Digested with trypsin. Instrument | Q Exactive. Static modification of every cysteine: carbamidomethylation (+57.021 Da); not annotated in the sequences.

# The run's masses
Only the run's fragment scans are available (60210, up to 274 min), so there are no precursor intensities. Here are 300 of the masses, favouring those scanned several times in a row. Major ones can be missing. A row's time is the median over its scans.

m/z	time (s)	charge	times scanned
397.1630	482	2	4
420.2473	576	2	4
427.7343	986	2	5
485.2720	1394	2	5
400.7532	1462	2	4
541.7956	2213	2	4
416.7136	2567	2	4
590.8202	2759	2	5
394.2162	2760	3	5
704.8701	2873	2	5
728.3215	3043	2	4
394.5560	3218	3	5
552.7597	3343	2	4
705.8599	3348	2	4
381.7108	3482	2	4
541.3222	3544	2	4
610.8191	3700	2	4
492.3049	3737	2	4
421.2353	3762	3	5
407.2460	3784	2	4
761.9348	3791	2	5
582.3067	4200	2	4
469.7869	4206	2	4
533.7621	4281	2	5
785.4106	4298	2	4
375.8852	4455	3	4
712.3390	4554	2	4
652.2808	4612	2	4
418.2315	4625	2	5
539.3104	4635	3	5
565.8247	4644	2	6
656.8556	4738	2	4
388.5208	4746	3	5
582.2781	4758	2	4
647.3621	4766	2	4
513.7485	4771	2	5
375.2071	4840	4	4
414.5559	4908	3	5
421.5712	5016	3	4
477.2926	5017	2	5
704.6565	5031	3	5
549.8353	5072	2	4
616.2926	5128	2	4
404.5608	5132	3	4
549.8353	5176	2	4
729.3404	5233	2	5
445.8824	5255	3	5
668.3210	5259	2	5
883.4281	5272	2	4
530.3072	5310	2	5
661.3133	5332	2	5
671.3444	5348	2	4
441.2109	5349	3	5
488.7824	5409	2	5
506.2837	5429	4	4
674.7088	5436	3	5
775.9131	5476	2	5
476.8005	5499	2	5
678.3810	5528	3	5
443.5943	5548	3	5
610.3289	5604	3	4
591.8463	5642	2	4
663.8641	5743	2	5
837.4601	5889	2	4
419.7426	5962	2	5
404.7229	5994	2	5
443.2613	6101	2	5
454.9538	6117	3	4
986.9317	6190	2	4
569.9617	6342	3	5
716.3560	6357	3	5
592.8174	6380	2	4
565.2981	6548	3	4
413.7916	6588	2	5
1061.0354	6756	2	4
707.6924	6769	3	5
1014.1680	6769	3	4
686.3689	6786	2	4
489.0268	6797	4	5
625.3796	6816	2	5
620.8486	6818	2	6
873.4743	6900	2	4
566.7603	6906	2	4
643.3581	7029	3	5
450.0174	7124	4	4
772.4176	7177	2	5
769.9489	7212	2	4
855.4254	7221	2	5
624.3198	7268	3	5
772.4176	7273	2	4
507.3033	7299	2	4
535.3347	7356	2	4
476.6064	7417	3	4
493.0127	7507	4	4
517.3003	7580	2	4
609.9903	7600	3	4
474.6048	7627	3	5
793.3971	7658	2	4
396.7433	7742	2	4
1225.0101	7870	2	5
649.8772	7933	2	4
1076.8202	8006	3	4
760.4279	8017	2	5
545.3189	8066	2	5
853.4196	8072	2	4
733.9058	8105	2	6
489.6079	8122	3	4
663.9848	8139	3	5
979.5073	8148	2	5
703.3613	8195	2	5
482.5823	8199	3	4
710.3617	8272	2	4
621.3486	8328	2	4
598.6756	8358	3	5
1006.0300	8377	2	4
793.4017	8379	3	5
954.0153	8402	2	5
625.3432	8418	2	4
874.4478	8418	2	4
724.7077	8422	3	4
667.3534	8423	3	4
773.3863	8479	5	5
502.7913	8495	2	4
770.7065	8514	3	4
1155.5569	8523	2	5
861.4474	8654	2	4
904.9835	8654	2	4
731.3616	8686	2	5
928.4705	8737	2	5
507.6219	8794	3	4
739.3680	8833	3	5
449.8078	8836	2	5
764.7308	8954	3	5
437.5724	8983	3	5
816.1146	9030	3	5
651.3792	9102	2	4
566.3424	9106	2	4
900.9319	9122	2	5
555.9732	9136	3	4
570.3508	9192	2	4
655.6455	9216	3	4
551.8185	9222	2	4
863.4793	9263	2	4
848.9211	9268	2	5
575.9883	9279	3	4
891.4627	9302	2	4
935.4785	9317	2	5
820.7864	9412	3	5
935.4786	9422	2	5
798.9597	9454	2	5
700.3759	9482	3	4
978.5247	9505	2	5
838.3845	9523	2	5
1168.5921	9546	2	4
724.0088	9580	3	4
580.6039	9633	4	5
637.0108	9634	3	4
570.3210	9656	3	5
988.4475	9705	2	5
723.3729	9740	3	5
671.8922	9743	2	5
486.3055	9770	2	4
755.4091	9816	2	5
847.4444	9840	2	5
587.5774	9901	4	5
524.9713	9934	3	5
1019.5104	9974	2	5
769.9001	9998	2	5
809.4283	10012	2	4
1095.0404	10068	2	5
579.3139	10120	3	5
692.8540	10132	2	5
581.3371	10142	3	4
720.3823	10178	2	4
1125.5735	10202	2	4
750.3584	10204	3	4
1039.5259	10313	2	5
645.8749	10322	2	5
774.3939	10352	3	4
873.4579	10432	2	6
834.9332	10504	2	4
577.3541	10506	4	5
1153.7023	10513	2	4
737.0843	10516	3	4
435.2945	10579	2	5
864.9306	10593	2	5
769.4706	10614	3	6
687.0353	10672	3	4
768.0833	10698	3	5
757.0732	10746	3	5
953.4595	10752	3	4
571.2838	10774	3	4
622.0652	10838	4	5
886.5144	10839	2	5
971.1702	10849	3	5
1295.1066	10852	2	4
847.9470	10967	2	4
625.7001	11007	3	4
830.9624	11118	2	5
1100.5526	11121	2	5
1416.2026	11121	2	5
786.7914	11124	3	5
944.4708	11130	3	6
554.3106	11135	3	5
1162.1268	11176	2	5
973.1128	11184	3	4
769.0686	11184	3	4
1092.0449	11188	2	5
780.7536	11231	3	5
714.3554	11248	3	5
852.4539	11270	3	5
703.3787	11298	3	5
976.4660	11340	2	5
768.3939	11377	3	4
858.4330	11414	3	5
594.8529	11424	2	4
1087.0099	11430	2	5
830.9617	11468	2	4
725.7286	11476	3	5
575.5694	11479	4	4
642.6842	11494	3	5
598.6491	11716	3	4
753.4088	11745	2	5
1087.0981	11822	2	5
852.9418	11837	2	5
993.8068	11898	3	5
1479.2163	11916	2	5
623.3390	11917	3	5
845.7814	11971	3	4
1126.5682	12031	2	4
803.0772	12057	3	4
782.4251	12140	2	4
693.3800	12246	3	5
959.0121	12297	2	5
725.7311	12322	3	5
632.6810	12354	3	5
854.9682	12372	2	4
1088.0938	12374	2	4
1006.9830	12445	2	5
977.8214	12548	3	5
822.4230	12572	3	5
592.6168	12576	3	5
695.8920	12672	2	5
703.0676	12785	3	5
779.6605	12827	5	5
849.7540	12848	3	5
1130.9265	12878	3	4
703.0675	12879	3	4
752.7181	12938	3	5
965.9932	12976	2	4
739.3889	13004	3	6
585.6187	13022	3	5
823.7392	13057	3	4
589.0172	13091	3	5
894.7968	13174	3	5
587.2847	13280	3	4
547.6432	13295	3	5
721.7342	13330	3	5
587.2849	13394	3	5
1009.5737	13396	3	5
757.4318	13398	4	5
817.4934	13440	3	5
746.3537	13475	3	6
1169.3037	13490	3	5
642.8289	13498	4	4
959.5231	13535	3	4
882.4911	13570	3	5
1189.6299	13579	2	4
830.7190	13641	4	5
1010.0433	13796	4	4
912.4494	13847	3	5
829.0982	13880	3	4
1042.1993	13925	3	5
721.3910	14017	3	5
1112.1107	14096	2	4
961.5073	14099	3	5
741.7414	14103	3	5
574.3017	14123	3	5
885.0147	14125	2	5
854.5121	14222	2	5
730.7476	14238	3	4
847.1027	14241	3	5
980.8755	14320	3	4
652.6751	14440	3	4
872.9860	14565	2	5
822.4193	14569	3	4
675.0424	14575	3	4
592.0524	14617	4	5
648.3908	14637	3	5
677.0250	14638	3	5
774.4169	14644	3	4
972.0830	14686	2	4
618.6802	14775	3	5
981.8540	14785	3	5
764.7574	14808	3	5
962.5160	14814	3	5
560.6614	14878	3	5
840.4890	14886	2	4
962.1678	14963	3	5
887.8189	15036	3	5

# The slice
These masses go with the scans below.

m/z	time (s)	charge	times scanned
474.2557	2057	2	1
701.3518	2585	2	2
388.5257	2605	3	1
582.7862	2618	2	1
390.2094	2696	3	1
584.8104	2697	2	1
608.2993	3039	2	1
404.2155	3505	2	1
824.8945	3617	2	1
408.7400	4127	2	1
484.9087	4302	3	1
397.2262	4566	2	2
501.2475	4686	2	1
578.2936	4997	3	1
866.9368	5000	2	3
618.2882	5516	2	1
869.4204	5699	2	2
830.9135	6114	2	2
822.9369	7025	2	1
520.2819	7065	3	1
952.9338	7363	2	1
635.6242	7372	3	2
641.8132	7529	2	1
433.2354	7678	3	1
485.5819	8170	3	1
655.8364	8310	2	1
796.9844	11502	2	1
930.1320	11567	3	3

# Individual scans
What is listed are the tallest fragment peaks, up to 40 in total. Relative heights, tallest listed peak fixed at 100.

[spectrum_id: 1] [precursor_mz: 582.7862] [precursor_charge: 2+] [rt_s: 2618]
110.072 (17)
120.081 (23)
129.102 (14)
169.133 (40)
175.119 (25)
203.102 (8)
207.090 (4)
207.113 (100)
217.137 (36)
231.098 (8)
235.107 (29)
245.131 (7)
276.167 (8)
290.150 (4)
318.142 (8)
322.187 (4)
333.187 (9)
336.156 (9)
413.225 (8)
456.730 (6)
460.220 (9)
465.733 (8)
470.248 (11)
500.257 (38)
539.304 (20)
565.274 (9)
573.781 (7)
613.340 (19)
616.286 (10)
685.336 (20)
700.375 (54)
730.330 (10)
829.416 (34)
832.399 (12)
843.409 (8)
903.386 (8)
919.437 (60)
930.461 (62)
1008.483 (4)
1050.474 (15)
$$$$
Assignment: IMSFSQHGTR via the M+1 peak
Estimated confidence: high, 99%
Fragment matches: imm. H = 110.072 | imm. F = 120.081 | y1 = 175.119 | a2 = 217.137 | b2 = 245.131 | y2 = 276.167 | y3 = 333.187 | y8++ = 460.220 | y4 = 470.248 | y6 = 685.336 | y7 = 832.399 | y8 = 919.437 | y9 = 1050.474

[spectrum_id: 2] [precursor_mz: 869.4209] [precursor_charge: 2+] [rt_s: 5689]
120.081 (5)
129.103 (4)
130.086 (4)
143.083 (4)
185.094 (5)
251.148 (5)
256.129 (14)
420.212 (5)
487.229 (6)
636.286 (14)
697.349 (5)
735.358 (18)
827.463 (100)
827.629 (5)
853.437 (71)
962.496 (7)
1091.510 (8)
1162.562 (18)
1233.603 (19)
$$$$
Assignment: AATGGFAAENIVSESGEK
Estimated confidence: fairly high, 90%
Fragment matches: imm. F = 120.081 | y1-H2O = 129.103 | y1-NH3 = 130.086 | b2 = 143.083 | y4 = 420.212 | b6-H2O = 487.229 | y6 = 636.286 | y7 = 735.358 | y9 = 962.496 | y11 = 1162.562 | y12 = 1233.603

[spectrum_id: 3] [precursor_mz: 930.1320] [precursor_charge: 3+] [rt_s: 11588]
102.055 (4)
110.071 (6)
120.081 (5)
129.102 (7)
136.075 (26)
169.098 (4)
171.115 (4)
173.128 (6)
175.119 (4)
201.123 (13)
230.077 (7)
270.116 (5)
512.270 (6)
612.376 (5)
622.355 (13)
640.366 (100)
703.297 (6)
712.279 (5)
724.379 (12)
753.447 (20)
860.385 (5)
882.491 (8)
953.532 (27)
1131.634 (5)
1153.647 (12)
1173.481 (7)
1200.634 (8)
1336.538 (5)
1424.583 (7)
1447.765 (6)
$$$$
Assignment: NDEEDAKEELYSLVTVAE[Methyl]VPPEGLK
Estimated confidence: very low, 25%
Fragment matches: imm. E = 102.055 | y1-H2O = 129.102 | imm. Y = 136.075 | internal-SL-CO = 173.128 | internal-SL = 201.123 | b2 = 230.077 | y6-H2O = 622.355 | y6 = 640.366 | b12-H2O++ = 703.297 | b15-NH3++ = 860.385 | y8 = 882.491 | y9 = 953.532 | y11 = 1153.647 | b10 = 1173.481 | b11 = 1336.538

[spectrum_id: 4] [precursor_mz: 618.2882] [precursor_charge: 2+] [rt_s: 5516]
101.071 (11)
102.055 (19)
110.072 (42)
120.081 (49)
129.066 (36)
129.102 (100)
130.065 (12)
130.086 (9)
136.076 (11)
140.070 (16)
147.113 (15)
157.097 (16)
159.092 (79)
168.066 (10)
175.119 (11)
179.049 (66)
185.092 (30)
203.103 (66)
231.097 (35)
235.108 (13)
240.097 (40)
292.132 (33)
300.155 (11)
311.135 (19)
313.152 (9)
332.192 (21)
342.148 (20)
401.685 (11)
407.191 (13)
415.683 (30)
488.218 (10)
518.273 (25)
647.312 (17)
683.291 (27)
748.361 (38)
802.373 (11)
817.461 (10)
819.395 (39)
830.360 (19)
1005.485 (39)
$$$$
Assignment: TEWATEWGGAK
Estimated confidence: high, 99%
Fragment matches: imm. E = 102.055 | y1-H2O = 129.102 | y1-NH3 = 130.086 | y1 = 147.113 | imm. W = 159.092 | a2 = 203.103 | b2 = 231.097 | y4 = 332.192 | y8-NH3++ = 401.685 | b4 = 488.218 | y5 = 518.273 | y6 = 647.312 | y7 = 748.361 | y8-NH3 = 802.373 | y8 = 819.395 | y9 = 1005.485

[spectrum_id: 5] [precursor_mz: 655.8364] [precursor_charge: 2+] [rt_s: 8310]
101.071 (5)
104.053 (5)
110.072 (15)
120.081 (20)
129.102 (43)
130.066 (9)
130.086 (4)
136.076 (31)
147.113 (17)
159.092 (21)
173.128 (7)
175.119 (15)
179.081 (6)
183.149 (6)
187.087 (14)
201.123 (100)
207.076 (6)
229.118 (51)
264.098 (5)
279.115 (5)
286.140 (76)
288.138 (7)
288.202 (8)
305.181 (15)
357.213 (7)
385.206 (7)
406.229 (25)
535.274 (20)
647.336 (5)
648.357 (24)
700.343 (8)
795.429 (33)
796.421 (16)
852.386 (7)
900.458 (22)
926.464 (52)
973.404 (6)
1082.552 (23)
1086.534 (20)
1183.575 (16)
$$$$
Assignment: DLGVMFIETSAK
Estimated confidence: high, 99%
Fragment matches: imm. M = 104.053 | imm. F = 120.081 | y1-H2O = 129.102 | y1-NH3 = 130.086 | y1 = 147.113 | a2 = 201.123 | b2 = 229.118 | internal-MF = 279.115 | b3 = 286.140 | internal-GVM = 288.138 | y3 = 305.181 | a4 = 357.213 | b4 = 385.206 | y4 = 406.229 | y5 = 535.274 | y6 = 648.357 | y7 = 795.429 | y8 = 926.464 | y10 = 1082.552

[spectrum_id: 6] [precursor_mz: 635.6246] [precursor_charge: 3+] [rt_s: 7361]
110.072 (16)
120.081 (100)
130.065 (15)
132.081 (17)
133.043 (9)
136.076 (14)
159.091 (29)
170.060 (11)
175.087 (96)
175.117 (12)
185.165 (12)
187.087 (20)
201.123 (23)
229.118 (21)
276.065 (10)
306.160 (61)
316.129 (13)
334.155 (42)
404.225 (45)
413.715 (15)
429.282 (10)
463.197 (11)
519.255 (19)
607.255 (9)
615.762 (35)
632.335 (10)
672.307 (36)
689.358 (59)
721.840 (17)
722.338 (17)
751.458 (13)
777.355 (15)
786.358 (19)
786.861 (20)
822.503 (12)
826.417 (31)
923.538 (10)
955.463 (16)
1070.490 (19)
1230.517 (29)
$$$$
Assignment: none found

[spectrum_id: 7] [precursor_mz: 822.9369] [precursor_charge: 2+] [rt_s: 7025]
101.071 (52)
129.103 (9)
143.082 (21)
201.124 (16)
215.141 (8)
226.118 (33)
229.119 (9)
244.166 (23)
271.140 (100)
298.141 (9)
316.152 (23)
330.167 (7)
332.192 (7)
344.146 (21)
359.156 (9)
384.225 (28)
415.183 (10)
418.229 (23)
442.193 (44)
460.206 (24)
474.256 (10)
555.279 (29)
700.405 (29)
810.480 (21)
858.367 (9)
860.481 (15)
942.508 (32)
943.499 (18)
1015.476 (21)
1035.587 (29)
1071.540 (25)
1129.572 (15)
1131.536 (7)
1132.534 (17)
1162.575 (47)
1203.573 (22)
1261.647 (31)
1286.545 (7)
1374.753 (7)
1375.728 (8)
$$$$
Assignment: AAQIVGNMSSLVTEPK
Estimated confidence: fairly high, 90%
Fragment matches: imm. Q = 101.071 | y1-H2O = 129.103 | b2 = 143.082 | y2 = 244.166 | b3 = 271.140 | internal-VTE = 330.167 | b4 = 384.225 | y4 = 474.256 | y8 = 860.481 | y11 = 1162.575 | y12 = 1261.647 | y13 = 1374.753

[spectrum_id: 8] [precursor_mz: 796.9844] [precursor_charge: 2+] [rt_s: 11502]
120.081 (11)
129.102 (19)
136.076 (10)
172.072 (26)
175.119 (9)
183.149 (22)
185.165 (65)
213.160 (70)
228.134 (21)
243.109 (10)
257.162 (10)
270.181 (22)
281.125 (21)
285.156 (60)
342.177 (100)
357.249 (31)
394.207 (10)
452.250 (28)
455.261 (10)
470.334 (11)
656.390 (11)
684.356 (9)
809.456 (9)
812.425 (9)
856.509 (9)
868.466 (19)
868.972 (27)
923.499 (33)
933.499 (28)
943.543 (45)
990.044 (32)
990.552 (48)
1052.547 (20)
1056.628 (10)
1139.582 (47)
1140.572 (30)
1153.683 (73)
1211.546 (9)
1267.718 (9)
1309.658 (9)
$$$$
Assignment: IVLNPISSLADLPLK
Estimated confidence: high, 99%
Fragment matches: y1-H2O = 129.102 | a2 = 185.165 | b2 = 213.160 | y3 = 357.249 | y4 = 470.334 | y6 = 656.390 | y8 = 856.509 | y9 = 943.543 | y10 = 1056.628 | y11 = 1153.683 | y12 = 1267.718

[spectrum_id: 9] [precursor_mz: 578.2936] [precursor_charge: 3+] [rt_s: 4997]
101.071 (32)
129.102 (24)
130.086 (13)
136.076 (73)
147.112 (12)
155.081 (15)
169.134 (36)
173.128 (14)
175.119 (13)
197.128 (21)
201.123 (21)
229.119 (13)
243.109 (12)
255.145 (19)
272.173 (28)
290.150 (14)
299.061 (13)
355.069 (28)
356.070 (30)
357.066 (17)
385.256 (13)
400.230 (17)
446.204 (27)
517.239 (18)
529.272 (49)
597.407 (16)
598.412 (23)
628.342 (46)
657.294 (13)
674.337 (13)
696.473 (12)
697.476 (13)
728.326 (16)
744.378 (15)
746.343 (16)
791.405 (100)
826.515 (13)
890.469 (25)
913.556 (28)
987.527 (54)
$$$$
Assignment: QTPGYQAPVYVEQPR
Estimated confidence: high, 99%
Fragment matches: a1 = 101.071 | imm. Y = 136.076 | internal-PG = 155.081 | internal-PV-CO = 169.134 | y1 = 175.119 | internal-PV = 197.128 | internal-VE-CO = 201.123 | internal-VE = 229.119 | y2-NH3 = 255.145 | y2 = 272.173 | y3 = 400.230 | internal-PGYQ = 446.204 | internal-PGYQA = 517.239 | y4 = 529.272 | y5 = 628.342 | b6-H2O = 657.294 | b7-H2O = 728.326 | b7 = 746.343 | y6 = 791.405 | y7 = 890.469 | y8 = 987.527

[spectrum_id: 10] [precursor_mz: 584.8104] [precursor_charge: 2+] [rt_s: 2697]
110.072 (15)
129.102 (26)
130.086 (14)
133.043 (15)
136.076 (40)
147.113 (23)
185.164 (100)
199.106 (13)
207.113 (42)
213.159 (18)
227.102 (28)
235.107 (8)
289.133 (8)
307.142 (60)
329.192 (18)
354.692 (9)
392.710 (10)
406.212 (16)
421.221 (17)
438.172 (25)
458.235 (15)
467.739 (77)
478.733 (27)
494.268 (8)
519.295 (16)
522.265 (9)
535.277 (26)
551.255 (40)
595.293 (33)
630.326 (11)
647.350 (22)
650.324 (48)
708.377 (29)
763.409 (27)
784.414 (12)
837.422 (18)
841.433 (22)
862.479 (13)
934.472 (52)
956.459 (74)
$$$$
Assignment: VIDGHQLVCK
Estimated confidence: high, 99%
Fragment matches: imm. H = 110.072 | y1-H2O = 129.102 | y1-NH3 = 130.086 | imm. C(cam) = 133.043 | y1 = 147.113 | a2 = 185.164 | b2 = 213.159 | y2-H2O = 289.133 | y2 = 307.142 | y6++ = 392.710 | y3 = 406.212 | y7++ = 421.221 | internal-DGHQ = 438.172 | y8++ = 478.733 | a5 = 494.268 | y4 = 519.295 | b5 = 522.265 | y9++ = 535.277 | y5-NH3 = 630.326 | y5 = 647.350 | b6 = 650.324 | b7 = 763.409 | y6 = 784.414 | y7 = 841.433 | b8 = 862.479 | y8 = 956.459

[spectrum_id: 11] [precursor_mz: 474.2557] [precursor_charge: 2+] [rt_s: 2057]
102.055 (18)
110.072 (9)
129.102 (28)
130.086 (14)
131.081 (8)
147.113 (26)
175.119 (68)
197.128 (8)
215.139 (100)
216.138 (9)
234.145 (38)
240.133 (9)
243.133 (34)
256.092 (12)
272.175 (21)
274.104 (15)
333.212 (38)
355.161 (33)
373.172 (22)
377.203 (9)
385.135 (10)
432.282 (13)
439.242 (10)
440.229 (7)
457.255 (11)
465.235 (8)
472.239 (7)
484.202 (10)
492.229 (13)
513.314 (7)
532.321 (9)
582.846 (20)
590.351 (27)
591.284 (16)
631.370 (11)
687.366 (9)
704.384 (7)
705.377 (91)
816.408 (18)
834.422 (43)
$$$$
Assignment: LEDGTVVSK
Estimated confidence: high, 99%
Fragment matches: imm. E = 102.055 | y1-H2O = 129.102 | y1-NH3 = 130.086 | y1 = 147.113 | a2 = 215.139 | y2 = 234.145 | b2 = 243.133 | internal-DGT-H2O = 256.092 | internal-DGT = 274.104 | y3 = 333.212 | internal-DGTV = 373.172 | y4 = 432.282 | y6 = 590.351 | y7-H2O = 687.366 | y7 = 705.377 | y8-H2O = 816.408 | y8 = 834.422

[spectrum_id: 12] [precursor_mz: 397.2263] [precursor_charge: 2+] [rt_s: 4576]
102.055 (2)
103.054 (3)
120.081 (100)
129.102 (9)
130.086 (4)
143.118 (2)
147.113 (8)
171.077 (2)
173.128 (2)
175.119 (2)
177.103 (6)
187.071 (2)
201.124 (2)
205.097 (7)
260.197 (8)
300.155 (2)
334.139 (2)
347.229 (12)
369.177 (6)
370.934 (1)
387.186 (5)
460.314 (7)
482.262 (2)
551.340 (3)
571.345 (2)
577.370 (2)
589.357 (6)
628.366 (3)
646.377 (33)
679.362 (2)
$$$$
Assignment: FGEISLK
Estimated confidence: fairly high, 90%
Fragment matches: imm. E = 102.055 | imm. F = 120.081 | y1-H2O = 129.102 | y1-NH3 = 130.086 | y1 = 147.113 | internal-IS-CO = 173.128 | a2 = 177.103 | internal-GE = 187.071 | internal-IS = 201.124 | b2 = 205.097 | y2 = 260.197 | internal-GEI = 300.155 | b3 = 334.139 | y3 = 347.229 | internal-GEIS = 387.186 | y4 = 460.314 | y5-H2O = 571.345 | y5 = 589.357 | y6-H2O = 628.366 | y6 = 646.377

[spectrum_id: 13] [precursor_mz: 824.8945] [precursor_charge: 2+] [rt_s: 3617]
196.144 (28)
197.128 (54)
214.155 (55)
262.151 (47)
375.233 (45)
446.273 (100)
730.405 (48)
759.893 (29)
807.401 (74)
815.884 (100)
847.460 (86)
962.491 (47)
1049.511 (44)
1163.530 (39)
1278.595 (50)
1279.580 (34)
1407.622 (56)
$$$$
Assignment: QLEDNSDNSSIAISR
Estimated confidence: high, 99%
Fragment matches: a2 = 214.155 | y2 = 262.151 | y3 = 375.233 | y4 = 446.273 | prec-H2O++ = 815.884 | y8 = 847.460 | y9 = 962.491 | y10 = 1049.511 | y12 = 1278.595 | y13 = 1407.622

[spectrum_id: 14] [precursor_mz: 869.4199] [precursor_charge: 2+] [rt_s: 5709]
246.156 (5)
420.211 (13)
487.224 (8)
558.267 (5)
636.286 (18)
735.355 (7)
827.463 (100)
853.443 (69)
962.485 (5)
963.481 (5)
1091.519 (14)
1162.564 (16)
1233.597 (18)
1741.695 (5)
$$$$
Same precursor as scan 2 and at about the same time. Recurring here: that scan's y4, y6, y7, y9, y11 and y12.
Assignment: AATGGFAAENIVSESGEK
Estimated confidence: fairly high, 90%
Fragment matches: y4 = 420.211 | b7-H2O = 558.267 | y6 = 636.286 | y7 = 735.355 | y9 = 962.485 | y9 13C = 963.481 | y10 = 1091.519 | y11 = 1162.564 | y12 = 1233.597

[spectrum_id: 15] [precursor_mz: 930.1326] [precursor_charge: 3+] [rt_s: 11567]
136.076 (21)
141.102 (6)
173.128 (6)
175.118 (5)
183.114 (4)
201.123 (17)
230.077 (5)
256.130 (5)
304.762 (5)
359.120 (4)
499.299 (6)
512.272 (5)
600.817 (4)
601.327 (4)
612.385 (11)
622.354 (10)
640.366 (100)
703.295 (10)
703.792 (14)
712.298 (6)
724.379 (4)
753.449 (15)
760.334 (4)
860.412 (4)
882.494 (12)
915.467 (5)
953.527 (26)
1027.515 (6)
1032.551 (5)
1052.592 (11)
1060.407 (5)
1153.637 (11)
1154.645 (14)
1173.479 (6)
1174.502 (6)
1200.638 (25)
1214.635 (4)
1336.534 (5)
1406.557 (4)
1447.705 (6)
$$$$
Assignment: no reliable match

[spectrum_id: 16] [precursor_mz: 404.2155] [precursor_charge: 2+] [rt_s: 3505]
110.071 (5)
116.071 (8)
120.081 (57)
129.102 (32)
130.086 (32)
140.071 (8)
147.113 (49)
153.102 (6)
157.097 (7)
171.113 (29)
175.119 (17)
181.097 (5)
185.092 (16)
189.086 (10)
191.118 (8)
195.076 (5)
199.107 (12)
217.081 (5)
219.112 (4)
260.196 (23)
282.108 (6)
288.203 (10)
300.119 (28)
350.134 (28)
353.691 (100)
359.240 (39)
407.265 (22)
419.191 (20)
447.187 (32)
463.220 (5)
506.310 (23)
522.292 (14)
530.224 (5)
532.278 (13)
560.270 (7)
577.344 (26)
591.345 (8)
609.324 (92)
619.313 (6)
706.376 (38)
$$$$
Assignment: TPSDFLK
Estimated confidence: high, 99%
Fragment matches: imm. F = 120.081 | y1-H2O = 129.102 | y1-NH3 = 130.086 | y1 = 147.113 | internal-PS-CO = 157.097 | a2 = 171.113 | b2-H2O = 181.097 | internal-PS = 185.092 | b2 = 199.107 | y2 = 260.196 | internal-PSD-H2O = 282.108 | internal-PSD = 300.119 | internal-SDF = 350.134 | y6++ = 353.691 | y3 = 407.265 | internal-PSDF = 447.187 | internal-SDFL = 463.220 | y4 = 522.292 | b5-H2O = 530.224 | internal-PSDFL = 560.270 | y5 = 609.324 | y6 = 706.376

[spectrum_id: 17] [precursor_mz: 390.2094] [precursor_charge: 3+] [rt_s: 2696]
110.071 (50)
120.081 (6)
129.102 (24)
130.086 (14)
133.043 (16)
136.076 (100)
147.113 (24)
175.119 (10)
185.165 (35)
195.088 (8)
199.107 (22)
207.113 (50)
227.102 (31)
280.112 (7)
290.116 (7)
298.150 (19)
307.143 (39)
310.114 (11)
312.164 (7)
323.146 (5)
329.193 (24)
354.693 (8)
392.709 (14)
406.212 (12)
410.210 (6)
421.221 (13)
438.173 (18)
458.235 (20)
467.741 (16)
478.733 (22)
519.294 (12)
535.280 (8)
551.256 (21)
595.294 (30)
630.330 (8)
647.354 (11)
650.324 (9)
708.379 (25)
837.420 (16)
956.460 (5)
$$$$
Same neutral mass as scan 10, in a different charge state and at about the same time. The peaks in common include scan 10's y3, y4, y5, y6++, y7++, y8, y8++ and y9++.
Assignment: VIDGHQLVCK
Estimated confidence: high, 99%
Fragment matches: imm. H = 110.071 | y1-H2O = 129.102 | y1-NH3 = 130.086 | imm. C(cam) = 133.043 | y1 = 147.113 | a2 = 185.165 | y2-NH3 = 290.116 | y2 = 307.143 | internal-DGH = 310.114 | internal-GHQ = 323.146 | y6++ = 392.709 | y3 = 406.212 | y7++ = 421.221 | internal-DGHQ = 438.173 | y8++ = 478.733 | y4 = 519.294 | y9++ = 535.280 | y5-NH3 = 630.330 | y5 = 647.354 | b6 = 650.324 | y8 = 956.460

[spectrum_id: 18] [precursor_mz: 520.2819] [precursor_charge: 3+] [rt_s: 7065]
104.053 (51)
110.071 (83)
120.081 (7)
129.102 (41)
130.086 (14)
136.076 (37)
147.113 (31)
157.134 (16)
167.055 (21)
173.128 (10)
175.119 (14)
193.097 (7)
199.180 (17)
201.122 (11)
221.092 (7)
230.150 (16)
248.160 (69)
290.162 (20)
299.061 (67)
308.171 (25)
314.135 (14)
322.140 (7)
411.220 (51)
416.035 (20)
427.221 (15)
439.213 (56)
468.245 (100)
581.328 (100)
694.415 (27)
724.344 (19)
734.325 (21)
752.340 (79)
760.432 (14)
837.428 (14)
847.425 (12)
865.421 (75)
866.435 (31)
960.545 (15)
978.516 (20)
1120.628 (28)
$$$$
Assignment: MGLHPSEIIIGYTK
Estimated confidence: high, 99%
Fragment matches: imm. M = 104.053 | imm. H = 110.071 | y1-H2O = 129.102 | y1-NH3 = 130.086 | imm. Y = 136.076 | y1 = 147.113 | internal-GY-CO = 193.097 | internal-GY = 221.092 | y2-H2O = 230.150 | y2 = 248.160 | internal-GLH = 308.171 | internal-PSE = 314.135 | internal-GYT = 322.140 | y3 = 411.220 | internal-PSEI = 427.221 | b4 = 439.213 | y4 = 468.245 | y5 = 581.328 | y6 = 694.415 | a7 = 724.344 | b7-H2O = 734.325 | b7 = 752.340 | a8 = 837.428 | b8 = 865.421 | b9 = 978.516 | y10 = 1120.628

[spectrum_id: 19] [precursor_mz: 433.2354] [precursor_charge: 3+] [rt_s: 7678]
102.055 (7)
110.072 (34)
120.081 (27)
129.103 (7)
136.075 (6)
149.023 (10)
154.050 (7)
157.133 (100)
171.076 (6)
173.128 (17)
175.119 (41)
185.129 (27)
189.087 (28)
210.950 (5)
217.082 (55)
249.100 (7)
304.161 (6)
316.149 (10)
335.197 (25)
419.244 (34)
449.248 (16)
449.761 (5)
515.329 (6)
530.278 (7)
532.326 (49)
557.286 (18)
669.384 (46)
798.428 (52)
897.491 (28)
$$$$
Assignment: ALSEVEHLLMR
Estimated confidence: high, 99%
Fragment matches: imm. E = 102.055 | imm. H = 110.072 | a2 = 157.133 | y1 = 175.119 | b2 = 185.129 | internal-SE-CO = 189.087 | internal-SE = 217.082 | internal-SEV = 316.149 | y5++ = 335.197 | y3 = 419.244 | y7++ = 449.248 | y4 = 532.326 | y9++ = 557.286 | y5 = 669.384 | y6 = 798.428 | y7 = 897.491

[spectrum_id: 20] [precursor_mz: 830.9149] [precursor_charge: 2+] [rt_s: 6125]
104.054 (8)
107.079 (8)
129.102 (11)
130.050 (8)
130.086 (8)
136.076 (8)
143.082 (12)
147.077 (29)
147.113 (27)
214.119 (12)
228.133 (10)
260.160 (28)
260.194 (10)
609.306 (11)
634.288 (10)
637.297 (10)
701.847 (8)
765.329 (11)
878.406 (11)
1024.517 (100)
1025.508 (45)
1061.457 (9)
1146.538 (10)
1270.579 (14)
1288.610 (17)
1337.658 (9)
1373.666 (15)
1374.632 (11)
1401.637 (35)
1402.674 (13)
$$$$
Assignment: unknown

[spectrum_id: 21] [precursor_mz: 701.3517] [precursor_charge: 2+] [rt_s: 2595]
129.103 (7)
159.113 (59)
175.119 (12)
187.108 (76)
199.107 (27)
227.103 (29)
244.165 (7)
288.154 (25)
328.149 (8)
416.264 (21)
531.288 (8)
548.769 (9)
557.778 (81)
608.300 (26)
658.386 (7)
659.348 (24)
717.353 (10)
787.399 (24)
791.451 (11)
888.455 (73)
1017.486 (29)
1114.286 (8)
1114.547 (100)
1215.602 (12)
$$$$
Assignment: SVTPETQQDQIR
Estimated confidence: high, 99%
Fragment matches: a2 = 159.113 | y1 = 175.119 | b2 = 187.108 | internal-TP = 199.107 | internal-PE = 227.103 | b3 = 288.154 | internal-TPE = 328.149 | y3 = 416.264 | y4 = 531.288 | y9-H2O++ = 548.769 | y9++ = 557.778 | y10++ = 608.300 | y5 = 659.348 | y6 = 787.399 | y7 = 888.455 | y8 = 1017.486 | y9 = 1114.547 | y10 = 1215.602

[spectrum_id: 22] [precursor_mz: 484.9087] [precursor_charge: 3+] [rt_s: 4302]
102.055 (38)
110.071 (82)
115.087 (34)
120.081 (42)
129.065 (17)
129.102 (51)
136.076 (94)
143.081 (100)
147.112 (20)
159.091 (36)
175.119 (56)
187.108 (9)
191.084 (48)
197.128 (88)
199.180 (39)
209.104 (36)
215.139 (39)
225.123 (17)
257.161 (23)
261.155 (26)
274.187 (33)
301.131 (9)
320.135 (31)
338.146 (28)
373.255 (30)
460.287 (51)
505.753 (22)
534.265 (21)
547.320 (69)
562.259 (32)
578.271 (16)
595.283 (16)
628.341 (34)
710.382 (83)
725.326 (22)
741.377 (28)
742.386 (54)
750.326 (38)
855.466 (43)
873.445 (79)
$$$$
Assignment: ELEAHYYSSVVR
Estimated confidence: high, 99%
Fragment matches: a1 = 102.055 | imm. H = 110.071 | imm. Y = 136.076 | y1 = 175.119 | internal-SV = 187.108 | internal-AH = 209.104 | a2 = 215.139 | b2-H2O = 225.123 | y2-NH3 = 257.161 | y2 = 274.187 | internal-HY = 301.131 | internal-EAH-H2O = 320.135 | internal-EAH = 338.146 | y3 = 373.255 | y4 = 460.287 | y8++ = 505.753 | y5 = 547.320 | b5-H2O = 562.259 | y6 = 710.382 | b6-H2O = 725.326 | y7 = 873.445

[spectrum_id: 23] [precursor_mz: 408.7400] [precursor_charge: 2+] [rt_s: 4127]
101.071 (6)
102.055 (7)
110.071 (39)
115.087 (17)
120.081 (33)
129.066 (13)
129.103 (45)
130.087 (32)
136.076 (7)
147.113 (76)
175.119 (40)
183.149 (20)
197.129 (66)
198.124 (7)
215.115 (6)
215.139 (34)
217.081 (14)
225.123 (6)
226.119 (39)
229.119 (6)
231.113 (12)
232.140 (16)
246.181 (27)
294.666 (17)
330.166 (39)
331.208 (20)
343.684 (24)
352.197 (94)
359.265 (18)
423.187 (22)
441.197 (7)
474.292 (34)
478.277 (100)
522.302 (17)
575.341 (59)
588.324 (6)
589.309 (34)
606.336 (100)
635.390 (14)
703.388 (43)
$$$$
Assignment: LPQFVGR
Estimated confidence: high, 98%
Fragment matches: imm. Q = 101.071 | imm. F = 120.081 | y1 = 175.119 | a2 = 183.149 | internal-PQ-CO = 198.124 | y2-NH3 = 215.115 | internal-PQ = 226.119 | y2 = 232.140 | y3 = 331.208 | y6-NH3++ = 343.684 | y6++ = 352.197 | y4 = 478.277 | y5-NH3 = 589.309 | y5 = 606.336 | y6 = 703.388

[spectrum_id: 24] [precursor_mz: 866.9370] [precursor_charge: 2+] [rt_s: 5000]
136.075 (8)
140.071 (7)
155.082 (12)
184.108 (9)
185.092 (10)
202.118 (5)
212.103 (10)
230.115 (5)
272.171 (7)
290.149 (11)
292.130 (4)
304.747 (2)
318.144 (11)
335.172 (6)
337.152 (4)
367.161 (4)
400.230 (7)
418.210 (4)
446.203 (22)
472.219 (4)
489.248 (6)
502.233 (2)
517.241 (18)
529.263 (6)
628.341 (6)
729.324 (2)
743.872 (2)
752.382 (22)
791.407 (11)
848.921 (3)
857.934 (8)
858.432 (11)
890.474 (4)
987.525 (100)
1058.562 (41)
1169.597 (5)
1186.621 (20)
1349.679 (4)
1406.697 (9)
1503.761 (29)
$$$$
Same neutral mass as scan 9, at another charge and at about the same time. Shared peaks include that scan's y2, y3, y4, y5, y6, y7 and y8.
Assignment: QTPGYQAPVYVEQPR
Estimated confidence: high, 99%
Fragment matches: imm. Y = 136.075 | internal-PG = 155.082 | a2 = 202.118 | b2-H2O = 212.103 | b2 = 230.115 | y2 = 272.171 | internal-YQ = 292.130 | internal-PGY = 318.144 | b4-NH3 = 367.161 | y3 = 400.230 | internal-PGYQ = 446.203 | internal-PGYQA = 517.241 | y4 = 529.263 | y5 = 628.341 | b7-NH3 = 729.324 | y13-NH3++ = 743.872 | y13++ = 752.382 | y6 = 791.407 | prec-H2O++ = 857.934 | prec-NH3++ = 858.432 | y7 = 890.474 | y8 = 987.525 | y9 = 1058.562 | y10-NH3 = 1169.597 | y10 = 1186.621 | y11 = 1349.679 | y12 = 1406.697 | y13 = 1503.761

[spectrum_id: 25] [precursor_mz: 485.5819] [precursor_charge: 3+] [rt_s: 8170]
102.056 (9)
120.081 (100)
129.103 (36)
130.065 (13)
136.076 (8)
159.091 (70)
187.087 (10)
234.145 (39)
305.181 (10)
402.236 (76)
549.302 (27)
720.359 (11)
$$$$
Assignment: KYDLEAWFPASK
Estimated confidence: fairly high, 90%
Fragment matches: imm. E = 102.056 | imm. F = 120.081 | y1-H2O = 129.103 | imm. Y = 136.076 | imm. W = 159.091 | y2 = 234.145 | y3 = 305.181 | y4 = 402.236 | y5 = 549.302 | b6 = 720.359

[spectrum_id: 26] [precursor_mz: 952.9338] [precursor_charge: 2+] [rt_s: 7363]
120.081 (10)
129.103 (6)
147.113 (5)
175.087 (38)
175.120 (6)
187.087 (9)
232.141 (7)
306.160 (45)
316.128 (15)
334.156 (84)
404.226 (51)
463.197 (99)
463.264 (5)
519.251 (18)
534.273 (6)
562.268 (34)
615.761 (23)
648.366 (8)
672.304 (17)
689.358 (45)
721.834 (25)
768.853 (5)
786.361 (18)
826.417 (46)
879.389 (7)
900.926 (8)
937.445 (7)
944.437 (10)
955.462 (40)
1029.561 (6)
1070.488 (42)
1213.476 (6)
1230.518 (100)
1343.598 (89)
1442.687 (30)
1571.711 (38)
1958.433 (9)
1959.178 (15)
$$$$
Assignment: unknown

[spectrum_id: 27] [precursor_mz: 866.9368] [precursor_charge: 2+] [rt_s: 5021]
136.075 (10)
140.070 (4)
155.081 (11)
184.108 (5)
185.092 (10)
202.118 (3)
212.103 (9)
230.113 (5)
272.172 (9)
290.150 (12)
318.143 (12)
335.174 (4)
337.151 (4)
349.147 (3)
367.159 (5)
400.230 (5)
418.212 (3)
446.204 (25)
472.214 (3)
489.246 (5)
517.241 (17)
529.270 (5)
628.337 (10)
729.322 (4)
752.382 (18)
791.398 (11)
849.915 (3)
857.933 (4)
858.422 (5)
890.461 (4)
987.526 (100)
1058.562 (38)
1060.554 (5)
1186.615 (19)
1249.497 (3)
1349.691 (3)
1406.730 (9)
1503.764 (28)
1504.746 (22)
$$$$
Same neutral mass as scan 9, at another charge and at about the same time. Recurring here: scan 9's y2, y3, y4, y5, y6, y7 and y8.
Assignment: QTPGYQAPVYVEQPR
Estimated confidence: high, 99%
Fragment matches: imm. Y = 136.075 | internal-PG = 155.081 | a2 = 202.118 | b2-H2O = 212.103 | b2 = 230.113 | y2 = 272.172 | internal-PGY = 318.143 | internal-GYQ = 349.147 | b4-NH3 = 367.159 | y3 = 400.230 | internal-PGYQ = 446.204 | internal-PGYQA = 517.241 | y4 = 529.270 | y5 = 628.337 | b7-NH3 = 729.322 | y13++ = 752.382 | y6 = 791.398 | prec-H2O++ = 857.933 | prec-NH3++ = 858.422 | y7 = 890.461 | y8 = 987.526 | y9 = 1058.562 | y10 = 1186.615 | y11 = 1349.691 | y12 = 1406.730 | y13 = 1503.764

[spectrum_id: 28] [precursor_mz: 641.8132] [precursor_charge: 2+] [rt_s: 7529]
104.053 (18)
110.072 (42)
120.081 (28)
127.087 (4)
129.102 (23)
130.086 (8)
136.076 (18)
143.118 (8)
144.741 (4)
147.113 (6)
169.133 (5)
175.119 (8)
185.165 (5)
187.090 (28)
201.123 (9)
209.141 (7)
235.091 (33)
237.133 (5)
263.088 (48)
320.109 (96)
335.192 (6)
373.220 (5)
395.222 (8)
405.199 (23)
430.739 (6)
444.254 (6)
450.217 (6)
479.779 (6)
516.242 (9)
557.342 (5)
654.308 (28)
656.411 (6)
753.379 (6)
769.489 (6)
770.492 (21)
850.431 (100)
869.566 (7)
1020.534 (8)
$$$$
Assignment: MMGIPVGFDSTK
Estimated confidence: high, 99%
Fragment matches: imm. M = 104.053 | imm. F = 120.081 | y1-H2O = 129.102 | y1-NH3 = 130.086 | y1 = 147.113 | a2 = 235.091 | b2 = 263.088 | b3 = 320.109 | y3 = 335.192 | y4 = 450.217 | internal-PVGFD = 516.242 | y6 = 654.308 | y7 = 753.379 | y8 = 850.431 | y10 = 1020.534

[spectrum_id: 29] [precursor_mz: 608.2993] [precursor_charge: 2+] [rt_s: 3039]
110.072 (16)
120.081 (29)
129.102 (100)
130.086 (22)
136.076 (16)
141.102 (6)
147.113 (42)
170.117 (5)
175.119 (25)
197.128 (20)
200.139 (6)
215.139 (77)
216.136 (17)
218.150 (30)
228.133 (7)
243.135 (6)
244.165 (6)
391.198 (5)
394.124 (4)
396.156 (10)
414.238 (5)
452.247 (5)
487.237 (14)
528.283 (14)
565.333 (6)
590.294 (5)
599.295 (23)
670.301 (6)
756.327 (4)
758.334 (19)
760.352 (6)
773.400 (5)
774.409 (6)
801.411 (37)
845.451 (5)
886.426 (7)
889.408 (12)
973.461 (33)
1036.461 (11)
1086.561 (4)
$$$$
Assignment: EISKDDYFAK
Estimated confidence: high, 99%
Fragment matches: imm. F = 120.081 | y1-H2O = 129.102 | y1-NH3 = 130.086 | imm. Y = 136.076 | y1 = 147.113 | y2-H2O = 200.139 | a2 = 215.139 | internal-SK = 216.136 | y2 = 218.150 | b2 = 243.135 | internal-DDY = 394.124 | y8++ = 487.237 | y4 = 528.283 | prec-H2O++ = 599.295 | b6-H2O = 670.301 | y6 = 758.334 | y7 = 886.426 | y8 = 973.461 | y9 = 1086.561

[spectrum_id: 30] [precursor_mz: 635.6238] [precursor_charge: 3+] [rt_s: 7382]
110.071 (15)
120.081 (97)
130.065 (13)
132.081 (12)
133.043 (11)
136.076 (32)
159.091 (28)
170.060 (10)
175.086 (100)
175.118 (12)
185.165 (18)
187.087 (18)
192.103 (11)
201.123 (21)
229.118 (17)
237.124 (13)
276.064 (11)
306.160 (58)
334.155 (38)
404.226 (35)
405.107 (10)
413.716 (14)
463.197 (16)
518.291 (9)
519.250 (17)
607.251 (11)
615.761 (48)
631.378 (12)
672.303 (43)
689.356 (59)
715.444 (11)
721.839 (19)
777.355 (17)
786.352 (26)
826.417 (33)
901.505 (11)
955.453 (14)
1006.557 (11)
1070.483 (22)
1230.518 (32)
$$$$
Assignment: no peptide assigned

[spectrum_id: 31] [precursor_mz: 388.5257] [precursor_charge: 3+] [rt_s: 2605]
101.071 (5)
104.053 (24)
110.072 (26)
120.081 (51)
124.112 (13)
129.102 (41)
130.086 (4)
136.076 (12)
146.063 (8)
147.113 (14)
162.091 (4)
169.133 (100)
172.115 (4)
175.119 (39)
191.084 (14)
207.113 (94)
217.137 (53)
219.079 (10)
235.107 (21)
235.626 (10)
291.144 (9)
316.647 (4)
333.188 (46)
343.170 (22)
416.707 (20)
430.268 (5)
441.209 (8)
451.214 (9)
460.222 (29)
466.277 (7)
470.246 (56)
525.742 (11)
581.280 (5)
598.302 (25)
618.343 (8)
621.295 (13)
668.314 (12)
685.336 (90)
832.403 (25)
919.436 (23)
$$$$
Assignment: IMSFSQHGTR
Estimated confidence: high, 99%
Fragment matches: imm. Q = 101.071 | imm. M = 104.053 | imm. H = 110.072 | imm. F = 120.081 | y1 = 175.119 | internal-MS-CO = 191.084 | internal-SF-CO = 207.113 | a2 = 217.137 | internal-MS = 219.079 | internal-SF = 235.107 | y4++ = 235.626 | y5-NH3++ = 291.144 | y3 = 333.188 | y6++ = 343.170 | y7++ = 416.707 | y8-H2O++ = 451.214 | y8++ = 460.222 | y4 = 470.246 | y9++ = 525.742 | y5-NH3 = 581.280 | y5 = 598.302 | y6-NH3 = 668.314 | y6 = 685.336 | y7 = 832.403 | y8 = 919.436

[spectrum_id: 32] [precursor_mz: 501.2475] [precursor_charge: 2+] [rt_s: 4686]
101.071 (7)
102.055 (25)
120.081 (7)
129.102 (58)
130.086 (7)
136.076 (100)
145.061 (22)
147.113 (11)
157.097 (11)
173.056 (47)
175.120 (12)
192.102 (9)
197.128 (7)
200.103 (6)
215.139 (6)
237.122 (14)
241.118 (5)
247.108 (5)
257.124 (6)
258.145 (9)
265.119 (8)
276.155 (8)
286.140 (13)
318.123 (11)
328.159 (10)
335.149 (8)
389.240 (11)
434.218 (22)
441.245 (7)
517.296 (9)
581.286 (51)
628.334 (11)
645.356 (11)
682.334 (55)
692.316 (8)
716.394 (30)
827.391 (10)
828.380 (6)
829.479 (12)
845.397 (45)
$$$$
Assignment: GVYTFVCR
Estimated confidence: high, 99%
Fragment matches: imm. F = 120.081 | a2 = 129.102 | imm. Y = 136.076 | b2 = 157.097 | y1 = 175.120 | internal-YT-CO = 237.122 | internal-YT-H2O = 247.108 | internal-YT = 265.119 | y2-NH3 = 318.123 | y2 = 335.149 | y3 = 434.218 | y4 = 581.286 | y5 = 682.334 | y6 = 845.397

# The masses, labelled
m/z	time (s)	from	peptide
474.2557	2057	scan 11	LEDGTVVSK
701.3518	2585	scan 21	SVTPETQQDQIR
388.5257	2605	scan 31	IMSFSQHGTR
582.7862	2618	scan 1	IMSFSQHGTR via the M+1 peak
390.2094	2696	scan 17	VIDGHQLVCK
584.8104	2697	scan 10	VIDGHQLVCK
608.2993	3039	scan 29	EISKDDYFAK
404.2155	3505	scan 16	TPSDFLK
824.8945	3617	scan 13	QLEDNSDNSSIAISR
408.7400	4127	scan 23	LPQFVGR
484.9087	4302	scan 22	ELEAHYYSSVVR
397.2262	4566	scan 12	FGEISLK
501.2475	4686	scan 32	GVYTFVCR
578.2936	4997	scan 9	QTPGYQAPVYVEQPR
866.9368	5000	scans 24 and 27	QTPGYQAPVYVEQPR
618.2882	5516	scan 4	TEWATEWGGAK
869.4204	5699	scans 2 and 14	AATGGFAAENIVSESGEK
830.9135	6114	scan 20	no label
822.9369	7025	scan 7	AAQIVGNMSSLVTEPK
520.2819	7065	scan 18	MGLHPSEIIIGYTK
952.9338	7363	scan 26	no label
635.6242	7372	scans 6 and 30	no label
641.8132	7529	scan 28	MMGIPVGFDSTK
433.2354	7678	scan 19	ALSEVEHLLMR
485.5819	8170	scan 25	KYDLEAWFPASK
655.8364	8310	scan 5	DLGVMFIETSAK
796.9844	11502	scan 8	IVLNPISSLADLPLK
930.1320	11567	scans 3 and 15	NDEEDAKEELYSLVTVAE[Methyl]VPPEGLK (only a guess)